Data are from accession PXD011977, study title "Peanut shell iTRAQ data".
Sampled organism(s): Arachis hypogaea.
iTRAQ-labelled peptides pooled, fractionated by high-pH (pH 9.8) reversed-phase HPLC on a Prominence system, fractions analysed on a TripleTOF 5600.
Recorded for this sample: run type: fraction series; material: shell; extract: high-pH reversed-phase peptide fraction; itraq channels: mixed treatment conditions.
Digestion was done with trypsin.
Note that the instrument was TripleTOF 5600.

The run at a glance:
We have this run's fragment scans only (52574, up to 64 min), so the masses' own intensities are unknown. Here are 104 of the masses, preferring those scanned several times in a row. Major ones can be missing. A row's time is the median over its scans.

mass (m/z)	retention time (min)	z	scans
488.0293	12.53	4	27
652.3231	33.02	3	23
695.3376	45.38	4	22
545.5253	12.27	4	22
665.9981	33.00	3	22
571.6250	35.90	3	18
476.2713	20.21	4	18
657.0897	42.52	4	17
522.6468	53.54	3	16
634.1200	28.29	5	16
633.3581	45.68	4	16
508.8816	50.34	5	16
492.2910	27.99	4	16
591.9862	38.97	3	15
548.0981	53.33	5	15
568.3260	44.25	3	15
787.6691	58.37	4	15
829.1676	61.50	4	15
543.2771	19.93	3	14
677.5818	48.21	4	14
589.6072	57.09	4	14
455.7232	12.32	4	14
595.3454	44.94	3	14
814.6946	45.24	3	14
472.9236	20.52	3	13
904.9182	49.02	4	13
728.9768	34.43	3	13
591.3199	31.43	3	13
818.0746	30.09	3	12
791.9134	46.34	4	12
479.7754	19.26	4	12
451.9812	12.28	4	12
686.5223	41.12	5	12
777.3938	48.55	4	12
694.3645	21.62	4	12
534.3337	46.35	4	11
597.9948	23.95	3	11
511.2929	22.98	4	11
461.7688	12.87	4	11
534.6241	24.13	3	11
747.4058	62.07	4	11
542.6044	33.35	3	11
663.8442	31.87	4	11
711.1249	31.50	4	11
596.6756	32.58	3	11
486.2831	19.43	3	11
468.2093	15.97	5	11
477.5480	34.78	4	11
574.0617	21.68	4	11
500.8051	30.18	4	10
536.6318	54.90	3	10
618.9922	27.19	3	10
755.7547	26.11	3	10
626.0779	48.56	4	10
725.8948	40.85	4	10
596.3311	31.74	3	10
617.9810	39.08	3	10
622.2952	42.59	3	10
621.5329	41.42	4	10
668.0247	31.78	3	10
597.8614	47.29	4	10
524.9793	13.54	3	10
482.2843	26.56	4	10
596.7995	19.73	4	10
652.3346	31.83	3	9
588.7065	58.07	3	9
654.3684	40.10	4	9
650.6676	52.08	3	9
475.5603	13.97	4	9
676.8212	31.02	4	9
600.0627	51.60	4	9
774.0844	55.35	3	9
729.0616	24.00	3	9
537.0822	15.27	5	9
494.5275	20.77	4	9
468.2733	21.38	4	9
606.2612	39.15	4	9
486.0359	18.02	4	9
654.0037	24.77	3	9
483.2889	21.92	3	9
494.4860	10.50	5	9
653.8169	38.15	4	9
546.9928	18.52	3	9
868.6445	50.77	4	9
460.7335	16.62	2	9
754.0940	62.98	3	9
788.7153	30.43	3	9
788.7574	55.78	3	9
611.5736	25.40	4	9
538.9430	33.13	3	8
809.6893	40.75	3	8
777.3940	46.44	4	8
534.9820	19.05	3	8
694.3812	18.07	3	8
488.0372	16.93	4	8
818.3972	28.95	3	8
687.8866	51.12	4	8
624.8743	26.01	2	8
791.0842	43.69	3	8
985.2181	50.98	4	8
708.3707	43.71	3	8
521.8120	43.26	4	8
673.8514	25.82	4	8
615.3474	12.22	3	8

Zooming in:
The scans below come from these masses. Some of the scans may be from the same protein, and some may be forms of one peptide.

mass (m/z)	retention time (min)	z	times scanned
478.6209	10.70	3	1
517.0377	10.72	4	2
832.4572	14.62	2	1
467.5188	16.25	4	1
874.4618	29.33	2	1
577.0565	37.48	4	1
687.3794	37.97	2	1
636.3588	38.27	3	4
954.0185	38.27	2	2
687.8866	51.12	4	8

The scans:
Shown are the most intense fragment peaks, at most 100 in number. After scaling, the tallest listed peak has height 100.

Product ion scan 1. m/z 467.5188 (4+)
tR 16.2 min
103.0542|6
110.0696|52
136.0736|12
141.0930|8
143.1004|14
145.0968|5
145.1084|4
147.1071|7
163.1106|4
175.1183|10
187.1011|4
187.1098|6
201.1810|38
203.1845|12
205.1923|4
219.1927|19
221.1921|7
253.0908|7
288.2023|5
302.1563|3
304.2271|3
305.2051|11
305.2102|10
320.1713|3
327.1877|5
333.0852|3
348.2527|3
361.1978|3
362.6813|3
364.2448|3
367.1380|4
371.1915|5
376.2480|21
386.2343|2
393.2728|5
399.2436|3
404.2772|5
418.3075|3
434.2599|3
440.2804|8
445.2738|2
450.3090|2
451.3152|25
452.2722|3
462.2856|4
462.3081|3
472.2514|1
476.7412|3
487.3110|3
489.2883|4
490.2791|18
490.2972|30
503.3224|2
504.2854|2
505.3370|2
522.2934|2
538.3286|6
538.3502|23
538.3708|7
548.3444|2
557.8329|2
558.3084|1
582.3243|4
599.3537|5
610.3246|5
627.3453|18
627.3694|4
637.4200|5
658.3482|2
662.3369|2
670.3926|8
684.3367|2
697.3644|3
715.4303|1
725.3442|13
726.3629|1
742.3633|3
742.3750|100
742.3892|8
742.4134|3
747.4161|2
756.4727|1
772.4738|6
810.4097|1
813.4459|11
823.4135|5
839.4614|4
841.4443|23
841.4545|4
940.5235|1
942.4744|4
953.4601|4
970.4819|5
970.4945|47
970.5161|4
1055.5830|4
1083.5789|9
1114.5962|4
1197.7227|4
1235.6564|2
Fragment assignments:
110.0696 → immonium H
253.0908 → HD internal
305.2102 → intact tag
348.2527 → a1
362.6813 → b4-H2O 2+
367.1380 → NHD internal
376.2480 → b1
440.2804 → y5-H2O 2+
451.3152 → y1
476.7412 → b6-H2O 2+
490.2972 → b2
538.3502 → y2
599.3537 → a3
610.3246 → b3-NH3
627.3453 → b3
637.4200 → y3
725.3442 → b4-NH3
742.3750 → b4
813.4459 → a5
841.4443 → b5
953.4601 → b6-NH3
970.4945 → b6
1055.5830 → a7
1083.5789 → b7
Call: [iTRAQ8plex]-ANHDVELFVSK[iTRAQ8plex]
Match confidence: secure

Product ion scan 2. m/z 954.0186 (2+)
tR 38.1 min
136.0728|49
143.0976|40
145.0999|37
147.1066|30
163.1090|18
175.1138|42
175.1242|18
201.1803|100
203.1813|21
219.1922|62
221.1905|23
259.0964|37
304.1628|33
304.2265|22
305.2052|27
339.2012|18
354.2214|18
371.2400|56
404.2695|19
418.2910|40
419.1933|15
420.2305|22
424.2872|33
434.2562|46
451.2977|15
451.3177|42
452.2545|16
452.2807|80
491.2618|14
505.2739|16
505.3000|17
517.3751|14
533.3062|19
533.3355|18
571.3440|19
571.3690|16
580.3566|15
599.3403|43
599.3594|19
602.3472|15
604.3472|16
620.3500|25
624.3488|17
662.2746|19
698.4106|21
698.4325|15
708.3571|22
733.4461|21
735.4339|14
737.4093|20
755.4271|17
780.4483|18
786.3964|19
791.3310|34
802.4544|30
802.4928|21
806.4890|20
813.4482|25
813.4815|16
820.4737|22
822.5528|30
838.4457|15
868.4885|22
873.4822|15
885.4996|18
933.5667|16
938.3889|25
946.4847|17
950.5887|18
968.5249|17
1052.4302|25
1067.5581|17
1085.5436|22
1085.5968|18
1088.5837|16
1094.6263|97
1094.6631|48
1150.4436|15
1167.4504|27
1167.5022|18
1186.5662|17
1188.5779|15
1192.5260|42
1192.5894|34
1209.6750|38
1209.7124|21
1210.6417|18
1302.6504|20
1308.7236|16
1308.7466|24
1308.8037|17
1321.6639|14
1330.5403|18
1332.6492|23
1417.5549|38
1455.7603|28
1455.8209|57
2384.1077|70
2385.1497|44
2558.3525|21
Fragment assignments:
339.2012 → QPL internal
371.2400 → y3
419.1933 → FVDG internal
424.2872 → a1
452.2807 → b1
571.3440 → a2
599.3403 → b2
698.4106 → b3
813.4482 → b4
933.5667 → y8-NH3
950.5887 → y8
1067.5581 → b7-H2O
1085.5436 → b7
1094.6263 → y10
1209.6750 → y11
1308.7236 → y12
1455.8209 → y13
Call: [iTRAQ8plex]-FFVDGSQPLQIPVR
Match confidence: secure

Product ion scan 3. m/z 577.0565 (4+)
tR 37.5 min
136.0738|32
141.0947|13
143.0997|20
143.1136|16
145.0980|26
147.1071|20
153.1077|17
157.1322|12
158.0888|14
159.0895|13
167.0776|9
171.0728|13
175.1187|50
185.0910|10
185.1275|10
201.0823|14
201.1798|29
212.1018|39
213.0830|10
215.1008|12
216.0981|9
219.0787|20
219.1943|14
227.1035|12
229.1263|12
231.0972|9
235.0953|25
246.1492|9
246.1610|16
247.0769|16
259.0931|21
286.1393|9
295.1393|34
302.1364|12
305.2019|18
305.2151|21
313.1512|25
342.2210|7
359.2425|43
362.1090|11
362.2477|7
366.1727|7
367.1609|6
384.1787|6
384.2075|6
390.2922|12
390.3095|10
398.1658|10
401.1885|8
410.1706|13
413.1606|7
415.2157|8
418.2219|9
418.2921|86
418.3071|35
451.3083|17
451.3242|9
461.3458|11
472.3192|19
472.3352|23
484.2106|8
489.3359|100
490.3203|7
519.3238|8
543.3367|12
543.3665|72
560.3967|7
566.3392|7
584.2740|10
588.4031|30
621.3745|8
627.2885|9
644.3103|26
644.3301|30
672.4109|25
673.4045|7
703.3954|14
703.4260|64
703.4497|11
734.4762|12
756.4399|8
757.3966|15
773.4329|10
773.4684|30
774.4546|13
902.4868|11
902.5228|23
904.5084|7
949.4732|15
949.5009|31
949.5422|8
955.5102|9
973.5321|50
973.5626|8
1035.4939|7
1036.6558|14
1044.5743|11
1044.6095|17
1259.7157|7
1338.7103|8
Fragment assignments:
175.1187 → y1
229.1263 → y2-NH3
286.1393 → AVD internal
295.1393 → PNT-H2O internal
302.1364 → AET internal
305.2151 → intact tag
313.1512 → PNT internal
359.2425 → y3
390.3095 → a1
418.2921 → b1
461.3458 → a2
472.3192 → y4
489.3359 → b2
543.3665 → y5
560.3967 → a3
588.4031 → b3
672.4109 → y6
703.4260 → b4
756.4399 → y7-NH3
902.4868 → y8
949.5009 → b6
955.5102 → y9-H2O
973.5321 → y9
1044.5743 → y10
1338.7103 → y13-H2O
Call: [iTRAQ8plex]-IAVDMDPNTAAETEALIAR
Match confidence: secure

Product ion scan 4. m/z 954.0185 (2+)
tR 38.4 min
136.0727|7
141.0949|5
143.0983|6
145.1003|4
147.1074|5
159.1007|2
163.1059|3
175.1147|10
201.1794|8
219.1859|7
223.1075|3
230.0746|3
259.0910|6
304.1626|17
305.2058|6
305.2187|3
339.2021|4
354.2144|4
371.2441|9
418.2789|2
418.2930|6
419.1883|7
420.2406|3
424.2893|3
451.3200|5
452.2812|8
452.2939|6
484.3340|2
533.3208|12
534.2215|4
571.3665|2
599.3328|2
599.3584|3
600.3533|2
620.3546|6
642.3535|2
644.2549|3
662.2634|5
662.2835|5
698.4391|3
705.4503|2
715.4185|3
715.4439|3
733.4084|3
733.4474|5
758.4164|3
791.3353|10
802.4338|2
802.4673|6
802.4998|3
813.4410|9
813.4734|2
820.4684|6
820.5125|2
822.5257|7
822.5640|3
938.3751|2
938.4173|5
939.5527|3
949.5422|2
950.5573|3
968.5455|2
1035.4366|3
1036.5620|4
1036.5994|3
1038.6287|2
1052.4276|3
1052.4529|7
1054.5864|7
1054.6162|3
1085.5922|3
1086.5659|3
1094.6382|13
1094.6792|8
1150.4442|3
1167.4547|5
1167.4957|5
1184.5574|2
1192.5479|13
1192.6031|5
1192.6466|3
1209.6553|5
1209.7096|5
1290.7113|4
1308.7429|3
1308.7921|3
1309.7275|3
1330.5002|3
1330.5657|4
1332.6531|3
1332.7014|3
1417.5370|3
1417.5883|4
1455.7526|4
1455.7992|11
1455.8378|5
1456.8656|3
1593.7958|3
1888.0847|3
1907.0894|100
The same precursor as scan 2 and at about the same time. Shared peaks include scan 2's b1, b4, y3, y10, y11, y12 and y13.
Fragment assignments:
354.2144 → y3-NH3
371.2441 → y3
424.2893 → a1
452.2812 → b1
484.3340 → y4
571.3665 → a2
599.3584 → b2
813.4410 → b4
822.5257 → y7
1094.6382 → y10
1192.6466 → y11-NH3
1209.6553 → y11
1290.7113 → y12-H2O
1308.7429 → y12
1455.7992 → y13
1907.0894 → prec
Call: [iTRAQ8plex]-FFVDGSQPLQIPVR
Match confidence: probable

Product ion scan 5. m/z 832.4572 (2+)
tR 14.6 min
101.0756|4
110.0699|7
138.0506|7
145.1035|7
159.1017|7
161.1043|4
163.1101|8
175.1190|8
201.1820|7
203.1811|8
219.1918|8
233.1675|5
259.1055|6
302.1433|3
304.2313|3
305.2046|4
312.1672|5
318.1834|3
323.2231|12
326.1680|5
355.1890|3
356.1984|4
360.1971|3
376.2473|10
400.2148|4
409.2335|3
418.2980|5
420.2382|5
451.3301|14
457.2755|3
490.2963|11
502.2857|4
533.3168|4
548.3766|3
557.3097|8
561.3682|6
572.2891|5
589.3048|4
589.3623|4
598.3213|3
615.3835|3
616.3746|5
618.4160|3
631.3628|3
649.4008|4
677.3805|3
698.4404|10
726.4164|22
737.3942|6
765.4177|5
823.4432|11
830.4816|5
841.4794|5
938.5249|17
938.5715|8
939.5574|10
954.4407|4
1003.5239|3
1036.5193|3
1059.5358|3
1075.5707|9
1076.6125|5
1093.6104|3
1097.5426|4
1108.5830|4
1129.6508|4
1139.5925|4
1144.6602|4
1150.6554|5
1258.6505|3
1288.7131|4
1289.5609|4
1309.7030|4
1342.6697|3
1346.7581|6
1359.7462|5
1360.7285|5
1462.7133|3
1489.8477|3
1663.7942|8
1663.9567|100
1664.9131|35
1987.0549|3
Fragment assignments:
110.0699 → immonium H
175.1190 → y1
376.2473 → b1
490.2963 → b2
561.3682 → a3
589.3623 → b3
615.3835 → y5
726.4164 → b4
841.4794 → y7
938.5249 → y8
1075.5707 → y9
1144.6602 → b8-H2O
1288.7131 → y11
1489.8477 → b11
1663.9567 → prec
Call: [iTRAQ8plex]-ANVHPPEIIVDR
Match confidence: secure

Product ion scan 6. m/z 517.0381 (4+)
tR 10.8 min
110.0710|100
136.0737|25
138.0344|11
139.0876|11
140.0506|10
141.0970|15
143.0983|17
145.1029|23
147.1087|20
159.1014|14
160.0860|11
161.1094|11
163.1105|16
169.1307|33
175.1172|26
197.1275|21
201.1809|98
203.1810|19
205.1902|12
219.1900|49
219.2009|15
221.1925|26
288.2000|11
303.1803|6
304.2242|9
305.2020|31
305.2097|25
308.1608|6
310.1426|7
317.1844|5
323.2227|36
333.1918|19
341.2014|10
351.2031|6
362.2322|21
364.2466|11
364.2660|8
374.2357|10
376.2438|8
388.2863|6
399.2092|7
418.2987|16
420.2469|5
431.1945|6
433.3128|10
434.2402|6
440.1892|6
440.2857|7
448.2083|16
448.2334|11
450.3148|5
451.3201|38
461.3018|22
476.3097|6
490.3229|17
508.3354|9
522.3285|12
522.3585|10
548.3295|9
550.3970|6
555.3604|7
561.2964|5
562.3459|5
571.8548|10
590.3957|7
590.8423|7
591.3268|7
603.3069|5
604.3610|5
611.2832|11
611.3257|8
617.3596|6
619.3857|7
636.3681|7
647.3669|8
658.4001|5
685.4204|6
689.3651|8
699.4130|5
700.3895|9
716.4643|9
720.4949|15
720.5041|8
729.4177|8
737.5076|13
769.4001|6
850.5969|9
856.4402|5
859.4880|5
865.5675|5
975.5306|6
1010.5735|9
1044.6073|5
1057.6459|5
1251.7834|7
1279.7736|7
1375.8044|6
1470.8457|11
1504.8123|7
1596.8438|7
Fragment assignments:
136.0737 → immonium Y
175.1172 → y1
305.2097 → intact tag
333.1918 → y3
431.1945 → y4-NH3
448.2083 → y4
490.3229 → b3 2+
561.2964 → y5
571.8548 → b4 2+
689.3651 → y6
737.5076 → b1
850.5969 → b2
1504.8123 → b7
Call: [iTRAQ8plex]-K[iTRAQ8plex]IEYSM[Oxidation]QLN[Deamidated]ASR
Match confidence: uncertain

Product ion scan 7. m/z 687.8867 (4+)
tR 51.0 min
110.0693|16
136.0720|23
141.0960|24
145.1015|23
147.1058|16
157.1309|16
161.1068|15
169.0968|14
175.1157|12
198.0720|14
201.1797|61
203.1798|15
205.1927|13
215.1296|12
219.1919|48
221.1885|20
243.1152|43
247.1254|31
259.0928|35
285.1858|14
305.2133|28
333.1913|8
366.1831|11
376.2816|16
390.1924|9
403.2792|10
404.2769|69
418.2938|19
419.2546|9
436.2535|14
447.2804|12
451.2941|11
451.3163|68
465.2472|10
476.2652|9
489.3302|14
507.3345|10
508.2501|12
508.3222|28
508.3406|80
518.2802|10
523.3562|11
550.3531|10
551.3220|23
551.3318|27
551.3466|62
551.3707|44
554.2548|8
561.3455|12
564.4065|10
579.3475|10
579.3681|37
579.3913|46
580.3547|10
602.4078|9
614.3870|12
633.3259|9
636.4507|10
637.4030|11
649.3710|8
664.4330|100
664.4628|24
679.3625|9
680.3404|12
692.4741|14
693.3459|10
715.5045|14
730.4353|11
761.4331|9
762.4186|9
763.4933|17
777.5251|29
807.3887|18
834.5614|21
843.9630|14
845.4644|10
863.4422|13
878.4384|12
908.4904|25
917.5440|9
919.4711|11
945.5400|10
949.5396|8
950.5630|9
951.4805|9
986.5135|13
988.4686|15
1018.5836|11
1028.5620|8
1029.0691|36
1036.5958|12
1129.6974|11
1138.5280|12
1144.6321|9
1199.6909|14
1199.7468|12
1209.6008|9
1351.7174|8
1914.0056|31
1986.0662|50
Fragment assignments:
110.0693 → immonium H
305.2133 → intact tag
376.2816 → a1
404.2769 → b1
451.3163 → y1
465.2472 → VVHE internal
508.3406 → y2
523.3562 → a2
551.3466 → b2
579.3681 → y3
636.4507 → a3
664.4330 → b3
692.4741 → y4
763.4933 → y5
777.5251 → b4
843.9630 → b14 2+
908.4904 → b15 2+
986.5135 → y18 2+
1018.5836 → b7-H2O
1029.0691 → b18 2+
1036.5958 → b7
1199.6909 → y9
1351.7174 → b11
1986.0662 → b17
Call: [iTRAQ8plex]-VFLIGDSSGGNVVHEVAALAGK[iTRAQ8plex]
Match confidence: secure

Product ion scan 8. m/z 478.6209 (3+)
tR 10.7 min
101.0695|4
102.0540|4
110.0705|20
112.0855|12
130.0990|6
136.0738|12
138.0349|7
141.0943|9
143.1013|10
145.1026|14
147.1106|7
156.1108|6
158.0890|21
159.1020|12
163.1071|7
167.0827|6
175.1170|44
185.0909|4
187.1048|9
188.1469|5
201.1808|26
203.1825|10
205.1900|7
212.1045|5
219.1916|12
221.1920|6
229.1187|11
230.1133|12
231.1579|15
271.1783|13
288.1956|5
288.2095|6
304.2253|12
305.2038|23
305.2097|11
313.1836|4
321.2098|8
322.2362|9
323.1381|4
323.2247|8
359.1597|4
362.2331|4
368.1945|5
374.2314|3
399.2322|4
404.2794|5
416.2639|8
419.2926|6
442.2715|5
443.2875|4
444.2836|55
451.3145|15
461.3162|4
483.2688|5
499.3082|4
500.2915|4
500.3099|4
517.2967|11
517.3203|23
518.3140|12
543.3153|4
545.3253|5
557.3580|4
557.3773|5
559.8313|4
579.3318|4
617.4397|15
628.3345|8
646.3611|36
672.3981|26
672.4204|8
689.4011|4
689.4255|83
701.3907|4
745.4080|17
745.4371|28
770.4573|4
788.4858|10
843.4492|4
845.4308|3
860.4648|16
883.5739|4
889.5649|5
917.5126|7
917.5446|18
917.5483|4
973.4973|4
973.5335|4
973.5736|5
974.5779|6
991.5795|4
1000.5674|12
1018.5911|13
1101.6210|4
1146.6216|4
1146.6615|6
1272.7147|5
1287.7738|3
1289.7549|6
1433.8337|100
Fragment assignments:
102.0540 → immonium E
175.1170 → y1
231.1579 → b1 2+
271.1783 → y2-NH3
359.1597 → ETQ internal
399.2322 → y3-NH3
416.2639 → y3
461.3162 → b1
499.3082 → y4-H2O
500.2915 → y4-NH3
557.3773 → b2-NH3
628.3345 → y5-H2O
646.3611 → y5
672.3981 → b3-NH3
689.4255 → b3
745.4080 → y6
788.4858 → b4
917.5446 → b5
973.5335 → y8
1000.5674 → b6-H2O
1018.5911 → b6
1146.6615 → b7
1433.8337 → prec
Call: [iTRAQ8plex]-RIDVETQLR
Match confidence: secure

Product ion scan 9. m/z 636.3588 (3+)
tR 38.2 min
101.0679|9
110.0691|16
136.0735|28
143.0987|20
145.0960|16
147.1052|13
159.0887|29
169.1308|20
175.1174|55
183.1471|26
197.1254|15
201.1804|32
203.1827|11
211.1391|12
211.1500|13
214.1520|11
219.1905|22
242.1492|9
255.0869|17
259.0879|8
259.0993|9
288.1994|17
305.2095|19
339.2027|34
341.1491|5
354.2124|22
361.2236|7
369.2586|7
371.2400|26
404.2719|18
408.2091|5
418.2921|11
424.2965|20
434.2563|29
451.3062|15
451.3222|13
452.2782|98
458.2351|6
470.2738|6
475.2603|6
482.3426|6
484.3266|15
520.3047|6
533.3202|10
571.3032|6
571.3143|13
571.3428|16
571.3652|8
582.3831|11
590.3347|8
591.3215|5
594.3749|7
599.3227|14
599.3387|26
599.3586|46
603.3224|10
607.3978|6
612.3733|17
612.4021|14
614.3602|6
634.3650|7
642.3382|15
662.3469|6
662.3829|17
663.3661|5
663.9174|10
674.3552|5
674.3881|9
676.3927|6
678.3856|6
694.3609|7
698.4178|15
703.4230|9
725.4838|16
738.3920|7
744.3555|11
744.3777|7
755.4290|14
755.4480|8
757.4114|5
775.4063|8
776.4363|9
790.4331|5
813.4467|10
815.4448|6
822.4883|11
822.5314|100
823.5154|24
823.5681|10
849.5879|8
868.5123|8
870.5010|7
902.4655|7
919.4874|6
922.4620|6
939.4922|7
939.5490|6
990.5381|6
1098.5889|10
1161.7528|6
Same neutral mass as scan 2, in a different charge state and at about the same time. Recurring here: that scan's b1, b3, b4 and y3.
Fragment assignments:
175.1174 → y1
339.2027 → QPL internal
354.2124 → y3-NH3
371.2400 → y3
452.2782 → b1
484.3266 → y4
571.3652 → a2
599.3586 → b2
612.3733 → y5
698.4178 → b3
813.4467 → b4
822.5314 → y7
939.4922 → b6-H2O
Call: [iTRAQ8plex]-FFVDGSQPLQIPVR
Match confidence: secure

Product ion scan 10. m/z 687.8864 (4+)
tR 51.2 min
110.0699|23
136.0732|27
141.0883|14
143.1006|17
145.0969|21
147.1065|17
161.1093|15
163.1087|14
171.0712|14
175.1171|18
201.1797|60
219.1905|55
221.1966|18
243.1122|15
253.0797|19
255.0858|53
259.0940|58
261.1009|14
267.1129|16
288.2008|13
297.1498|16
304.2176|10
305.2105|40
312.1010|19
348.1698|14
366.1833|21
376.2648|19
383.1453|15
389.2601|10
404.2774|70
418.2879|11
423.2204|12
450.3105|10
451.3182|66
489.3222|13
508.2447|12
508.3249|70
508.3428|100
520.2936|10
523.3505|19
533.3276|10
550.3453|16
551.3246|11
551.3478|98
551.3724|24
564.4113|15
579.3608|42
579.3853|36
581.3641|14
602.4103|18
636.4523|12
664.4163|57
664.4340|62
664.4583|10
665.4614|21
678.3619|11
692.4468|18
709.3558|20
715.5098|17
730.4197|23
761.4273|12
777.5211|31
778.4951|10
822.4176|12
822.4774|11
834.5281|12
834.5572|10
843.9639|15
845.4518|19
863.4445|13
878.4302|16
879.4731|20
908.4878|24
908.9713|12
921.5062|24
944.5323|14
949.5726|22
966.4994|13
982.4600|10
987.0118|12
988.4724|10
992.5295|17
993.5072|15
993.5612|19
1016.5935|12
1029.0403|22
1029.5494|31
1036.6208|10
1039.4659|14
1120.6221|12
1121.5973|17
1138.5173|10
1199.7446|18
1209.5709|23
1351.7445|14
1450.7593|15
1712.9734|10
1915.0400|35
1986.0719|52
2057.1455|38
Same precursor as scan 7 and at about the same time. Shared peaks include scan 7's b2, b3, b4, b14 2+, b15 2+, b17, y1 and y2.
Fragment assignments:
110.0699 → immonium H
404.2774 → b1
451.3182 → y1
508.3428 → y2
523.3505 → a2
551.3478 → b2
579.3853 → y3
664.4340 → b3
777.5211 → b4
834.5281 → b5
843.9639 → b14 2+
908.4878 → b15 2+
949.5726 → b6
1029.0403 → b18 2+
1029.5494 → b18 2+ isotope
1450.7593 → b12
1712.9734 → y15
1915.0400 → b16
1986.0719 → b17
Call: [iTRAQ8plex]-VFLIGDSSGGNVVHEVAALAGK[iTRAQ8plex]
Match confidence: secure

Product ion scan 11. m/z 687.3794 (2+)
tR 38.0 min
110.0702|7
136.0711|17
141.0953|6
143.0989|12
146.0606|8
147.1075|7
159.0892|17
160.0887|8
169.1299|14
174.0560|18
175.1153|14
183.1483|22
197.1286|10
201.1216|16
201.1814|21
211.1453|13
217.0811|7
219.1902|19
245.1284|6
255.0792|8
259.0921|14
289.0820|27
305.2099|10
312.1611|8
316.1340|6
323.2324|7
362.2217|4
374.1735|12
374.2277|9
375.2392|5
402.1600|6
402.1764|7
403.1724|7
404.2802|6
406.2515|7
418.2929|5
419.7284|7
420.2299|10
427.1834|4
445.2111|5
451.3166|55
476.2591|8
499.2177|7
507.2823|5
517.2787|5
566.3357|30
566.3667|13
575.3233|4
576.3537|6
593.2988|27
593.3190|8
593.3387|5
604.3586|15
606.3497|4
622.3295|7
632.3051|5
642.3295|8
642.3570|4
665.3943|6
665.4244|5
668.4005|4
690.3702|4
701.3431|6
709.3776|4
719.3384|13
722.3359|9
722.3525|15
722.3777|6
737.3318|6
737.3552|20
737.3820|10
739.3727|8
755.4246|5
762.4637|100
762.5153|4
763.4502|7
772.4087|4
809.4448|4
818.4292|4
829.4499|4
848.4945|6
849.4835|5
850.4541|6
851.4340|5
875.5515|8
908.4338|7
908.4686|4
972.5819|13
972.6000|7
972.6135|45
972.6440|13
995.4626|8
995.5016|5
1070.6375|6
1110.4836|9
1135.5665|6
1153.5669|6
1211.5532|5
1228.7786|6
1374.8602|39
Fragment assignments:
146.0606 → a1
174.0560 → b1
289.0820 → b2
305.2099 → intact tag
374.1735 → a3
402.1764 → b3
451.3166 → y1
499.2177 → b4
566.3357 → y2
665.4244 → y3
762.4637 → y4
875.5515 → y5
972.6000 → y6
Call: [Acetyl]-MDIPLPVDK[iTRAQ8plex]
Match confidence: secure

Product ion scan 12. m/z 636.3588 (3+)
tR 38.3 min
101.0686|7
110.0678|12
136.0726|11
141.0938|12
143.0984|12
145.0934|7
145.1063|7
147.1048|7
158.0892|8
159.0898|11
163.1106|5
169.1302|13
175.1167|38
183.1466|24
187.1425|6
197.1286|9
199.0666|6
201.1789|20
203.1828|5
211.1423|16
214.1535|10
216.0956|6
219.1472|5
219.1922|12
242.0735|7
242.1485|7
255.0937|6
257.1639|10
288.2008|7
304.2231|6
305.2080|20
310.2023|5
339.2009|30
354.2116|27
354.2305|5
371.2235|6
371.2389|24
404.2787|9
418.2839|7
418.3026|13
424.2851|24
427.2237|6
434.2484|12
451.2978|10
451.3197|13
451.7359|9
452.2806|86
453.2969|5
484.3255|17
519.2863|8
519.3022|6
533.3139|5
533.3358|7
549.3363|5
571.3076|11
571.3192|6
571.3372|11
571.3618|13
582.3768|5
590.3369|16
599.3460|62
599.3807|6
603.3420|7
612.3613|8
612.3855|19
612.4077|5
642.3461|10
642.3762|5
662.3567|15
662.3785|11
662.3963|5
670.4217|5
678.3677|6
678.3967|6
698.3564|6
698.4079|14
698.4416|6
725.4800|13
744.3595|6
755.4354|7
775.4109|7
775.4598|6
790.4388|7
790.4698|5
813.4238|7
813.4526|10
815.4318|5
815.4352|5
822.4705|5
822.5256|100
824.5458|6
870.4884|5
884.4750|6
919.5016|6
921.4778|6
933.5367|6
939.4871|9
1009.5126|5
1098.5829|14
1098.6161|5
Same precursor as scan 9 and at about the same time. The peaks in common include scan 9's b2, b3, b4, y1, y3, y4, y5 and y7.
Fragment assignments:
175.1167 → y1
197.1286 → PV internal
211.1423 → PL internal
214.1535 → LQ-CO internal
216.0956 → SQ internal
242.1485 → LQ internal
257.1639 → y2-NH3
339.2009 → QPL internal
354.2116 → y3-NH3
371.2389 → y3
424.2851 → a1
452.2806 → b1
484.3255 → y4
519.3022 → y9 2+
549.3363 → PLQIP internal
571.3618 → a2
599.3460 → b2
612.3855 → y5
670.4217 → a3
698.4079 → b3
725.4800 → y6
813.4526 → b4
822.5256 → y7
933.5367 → y8-NH3
939.4871 → b6-H2O
Call: [iTRAQ8plex]-FFVDGSQPLQIPVR
Match confidence: secure

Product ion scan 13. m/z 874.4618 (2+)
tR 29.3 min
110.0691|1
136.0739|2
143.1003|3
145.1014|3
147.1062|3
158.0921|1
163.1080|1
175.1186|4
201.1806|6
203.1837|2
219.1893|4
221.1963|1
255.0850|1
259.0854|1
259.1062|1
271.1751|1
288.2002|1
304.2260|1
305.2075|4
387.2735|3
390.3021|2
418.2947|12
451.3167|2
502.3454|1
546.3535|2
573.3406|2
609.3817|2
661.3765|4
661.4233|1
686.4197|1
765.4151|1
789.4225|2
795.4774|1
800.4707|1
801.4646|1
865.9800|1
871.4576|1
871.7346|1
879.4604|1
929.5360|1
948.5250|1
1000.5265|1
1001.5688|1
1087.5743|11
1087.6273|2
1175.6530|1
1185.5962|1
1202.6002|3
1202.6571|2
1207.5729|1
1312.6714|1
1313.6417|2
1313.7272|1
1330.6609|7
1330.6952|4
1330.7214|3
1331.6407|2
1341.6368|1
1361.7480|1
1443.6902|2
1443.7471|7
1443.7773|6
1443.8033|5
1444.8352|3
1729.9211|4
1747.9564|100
Fragment assignments:
158.0921 → y1-NH3
175.1186 → y1
271.1751 → y2-NH3
288.2002 → y2
387.2735 → y3
390.3021 → a1
418.2947 → b1
546.3535 → b2
573.3406 → y5
661.3765 → b3
686.4197 → y6
800.4707 → y7
865.9800 → prec-NH3 2+
1000.5265 → y9
1087.5743 → y10
1185.5962 → y11-NH3
1202.6002 → y11
1312.6714 → y12-H2O
1313.6417 → y12-NH3
1330.6609 → y12
1443.7471 → b11-NH3
1747.9564 → prec
Call: [iTRAQ8plex]-IQDSAENLGEVLR
Match confidence: secure

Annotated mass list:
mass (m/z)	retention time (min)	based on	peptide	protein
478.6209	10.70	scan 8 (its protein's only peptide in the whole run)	[iTRAQ8plex]-RIDVETQLR	Cell division cycle 5-like protein (A0A445EDG4) (rests on one peptide)
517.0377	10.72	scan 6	[iTRAQ8plex]-K[iTRAQ8plex]IEYSM[Oxidation]QLN[Deamidated]ASR (only a guess)	V-type proton ATPase subunit E (A0A444XE77), if the peptide is right
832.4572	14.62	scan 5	[iTRAQ8plex]-ANVHPPEIIVDR	V-type proton ATPase subunit E (A0A444XE77)
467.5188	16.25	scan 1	[iTRAQ8plex]-ANHDVELFVSK[iTRAQ8plex]	hsr203J
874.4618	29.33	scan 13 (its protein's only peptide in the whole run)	[iTRAQ8plex]-IQDSAENLGEVLR	Transmembrane 9 superfamily member (A0A444X5Y2) (rests on one peptide)
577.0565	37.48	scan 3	[iTRAQ8plex]-IAVDMDPNTAAETEALIAR	hsr203J
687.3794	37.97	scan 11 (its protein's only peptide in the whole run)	[Acetyl]-MDIPLPVDK[iTRAQ8plex]	Nicotinamide-nucleotide adenylyltransferase (A0A445C311) (rests on one peptide)
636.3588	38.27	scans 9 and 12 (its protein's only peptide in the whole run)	[iTRAQ8plex]-FFVDGSQPLQIPVR	Dipeptidyl peptidase (A0A445BSD1) (rests on one peptide)
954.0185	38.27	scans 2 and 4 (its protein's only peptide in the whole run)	[iTRAQ8plex]-FFVDGSQPLQIPVR	Dipeptidyl peptidase (A0A445BSD1) (rests on one peptide)
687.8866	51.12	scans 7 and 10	[iTRAQ8plex]-VFLIGDSSGGNVVHEVAALAGK[iTRAQ8plex]	hsr203J

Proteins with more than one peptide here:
- Scans 1, 3, 7 and 10: 3 peptides of HSR203J protein (hsr203J, D5LG62). These scans cover residues 165-186, 288-298 and 309-327 of its 335 residues.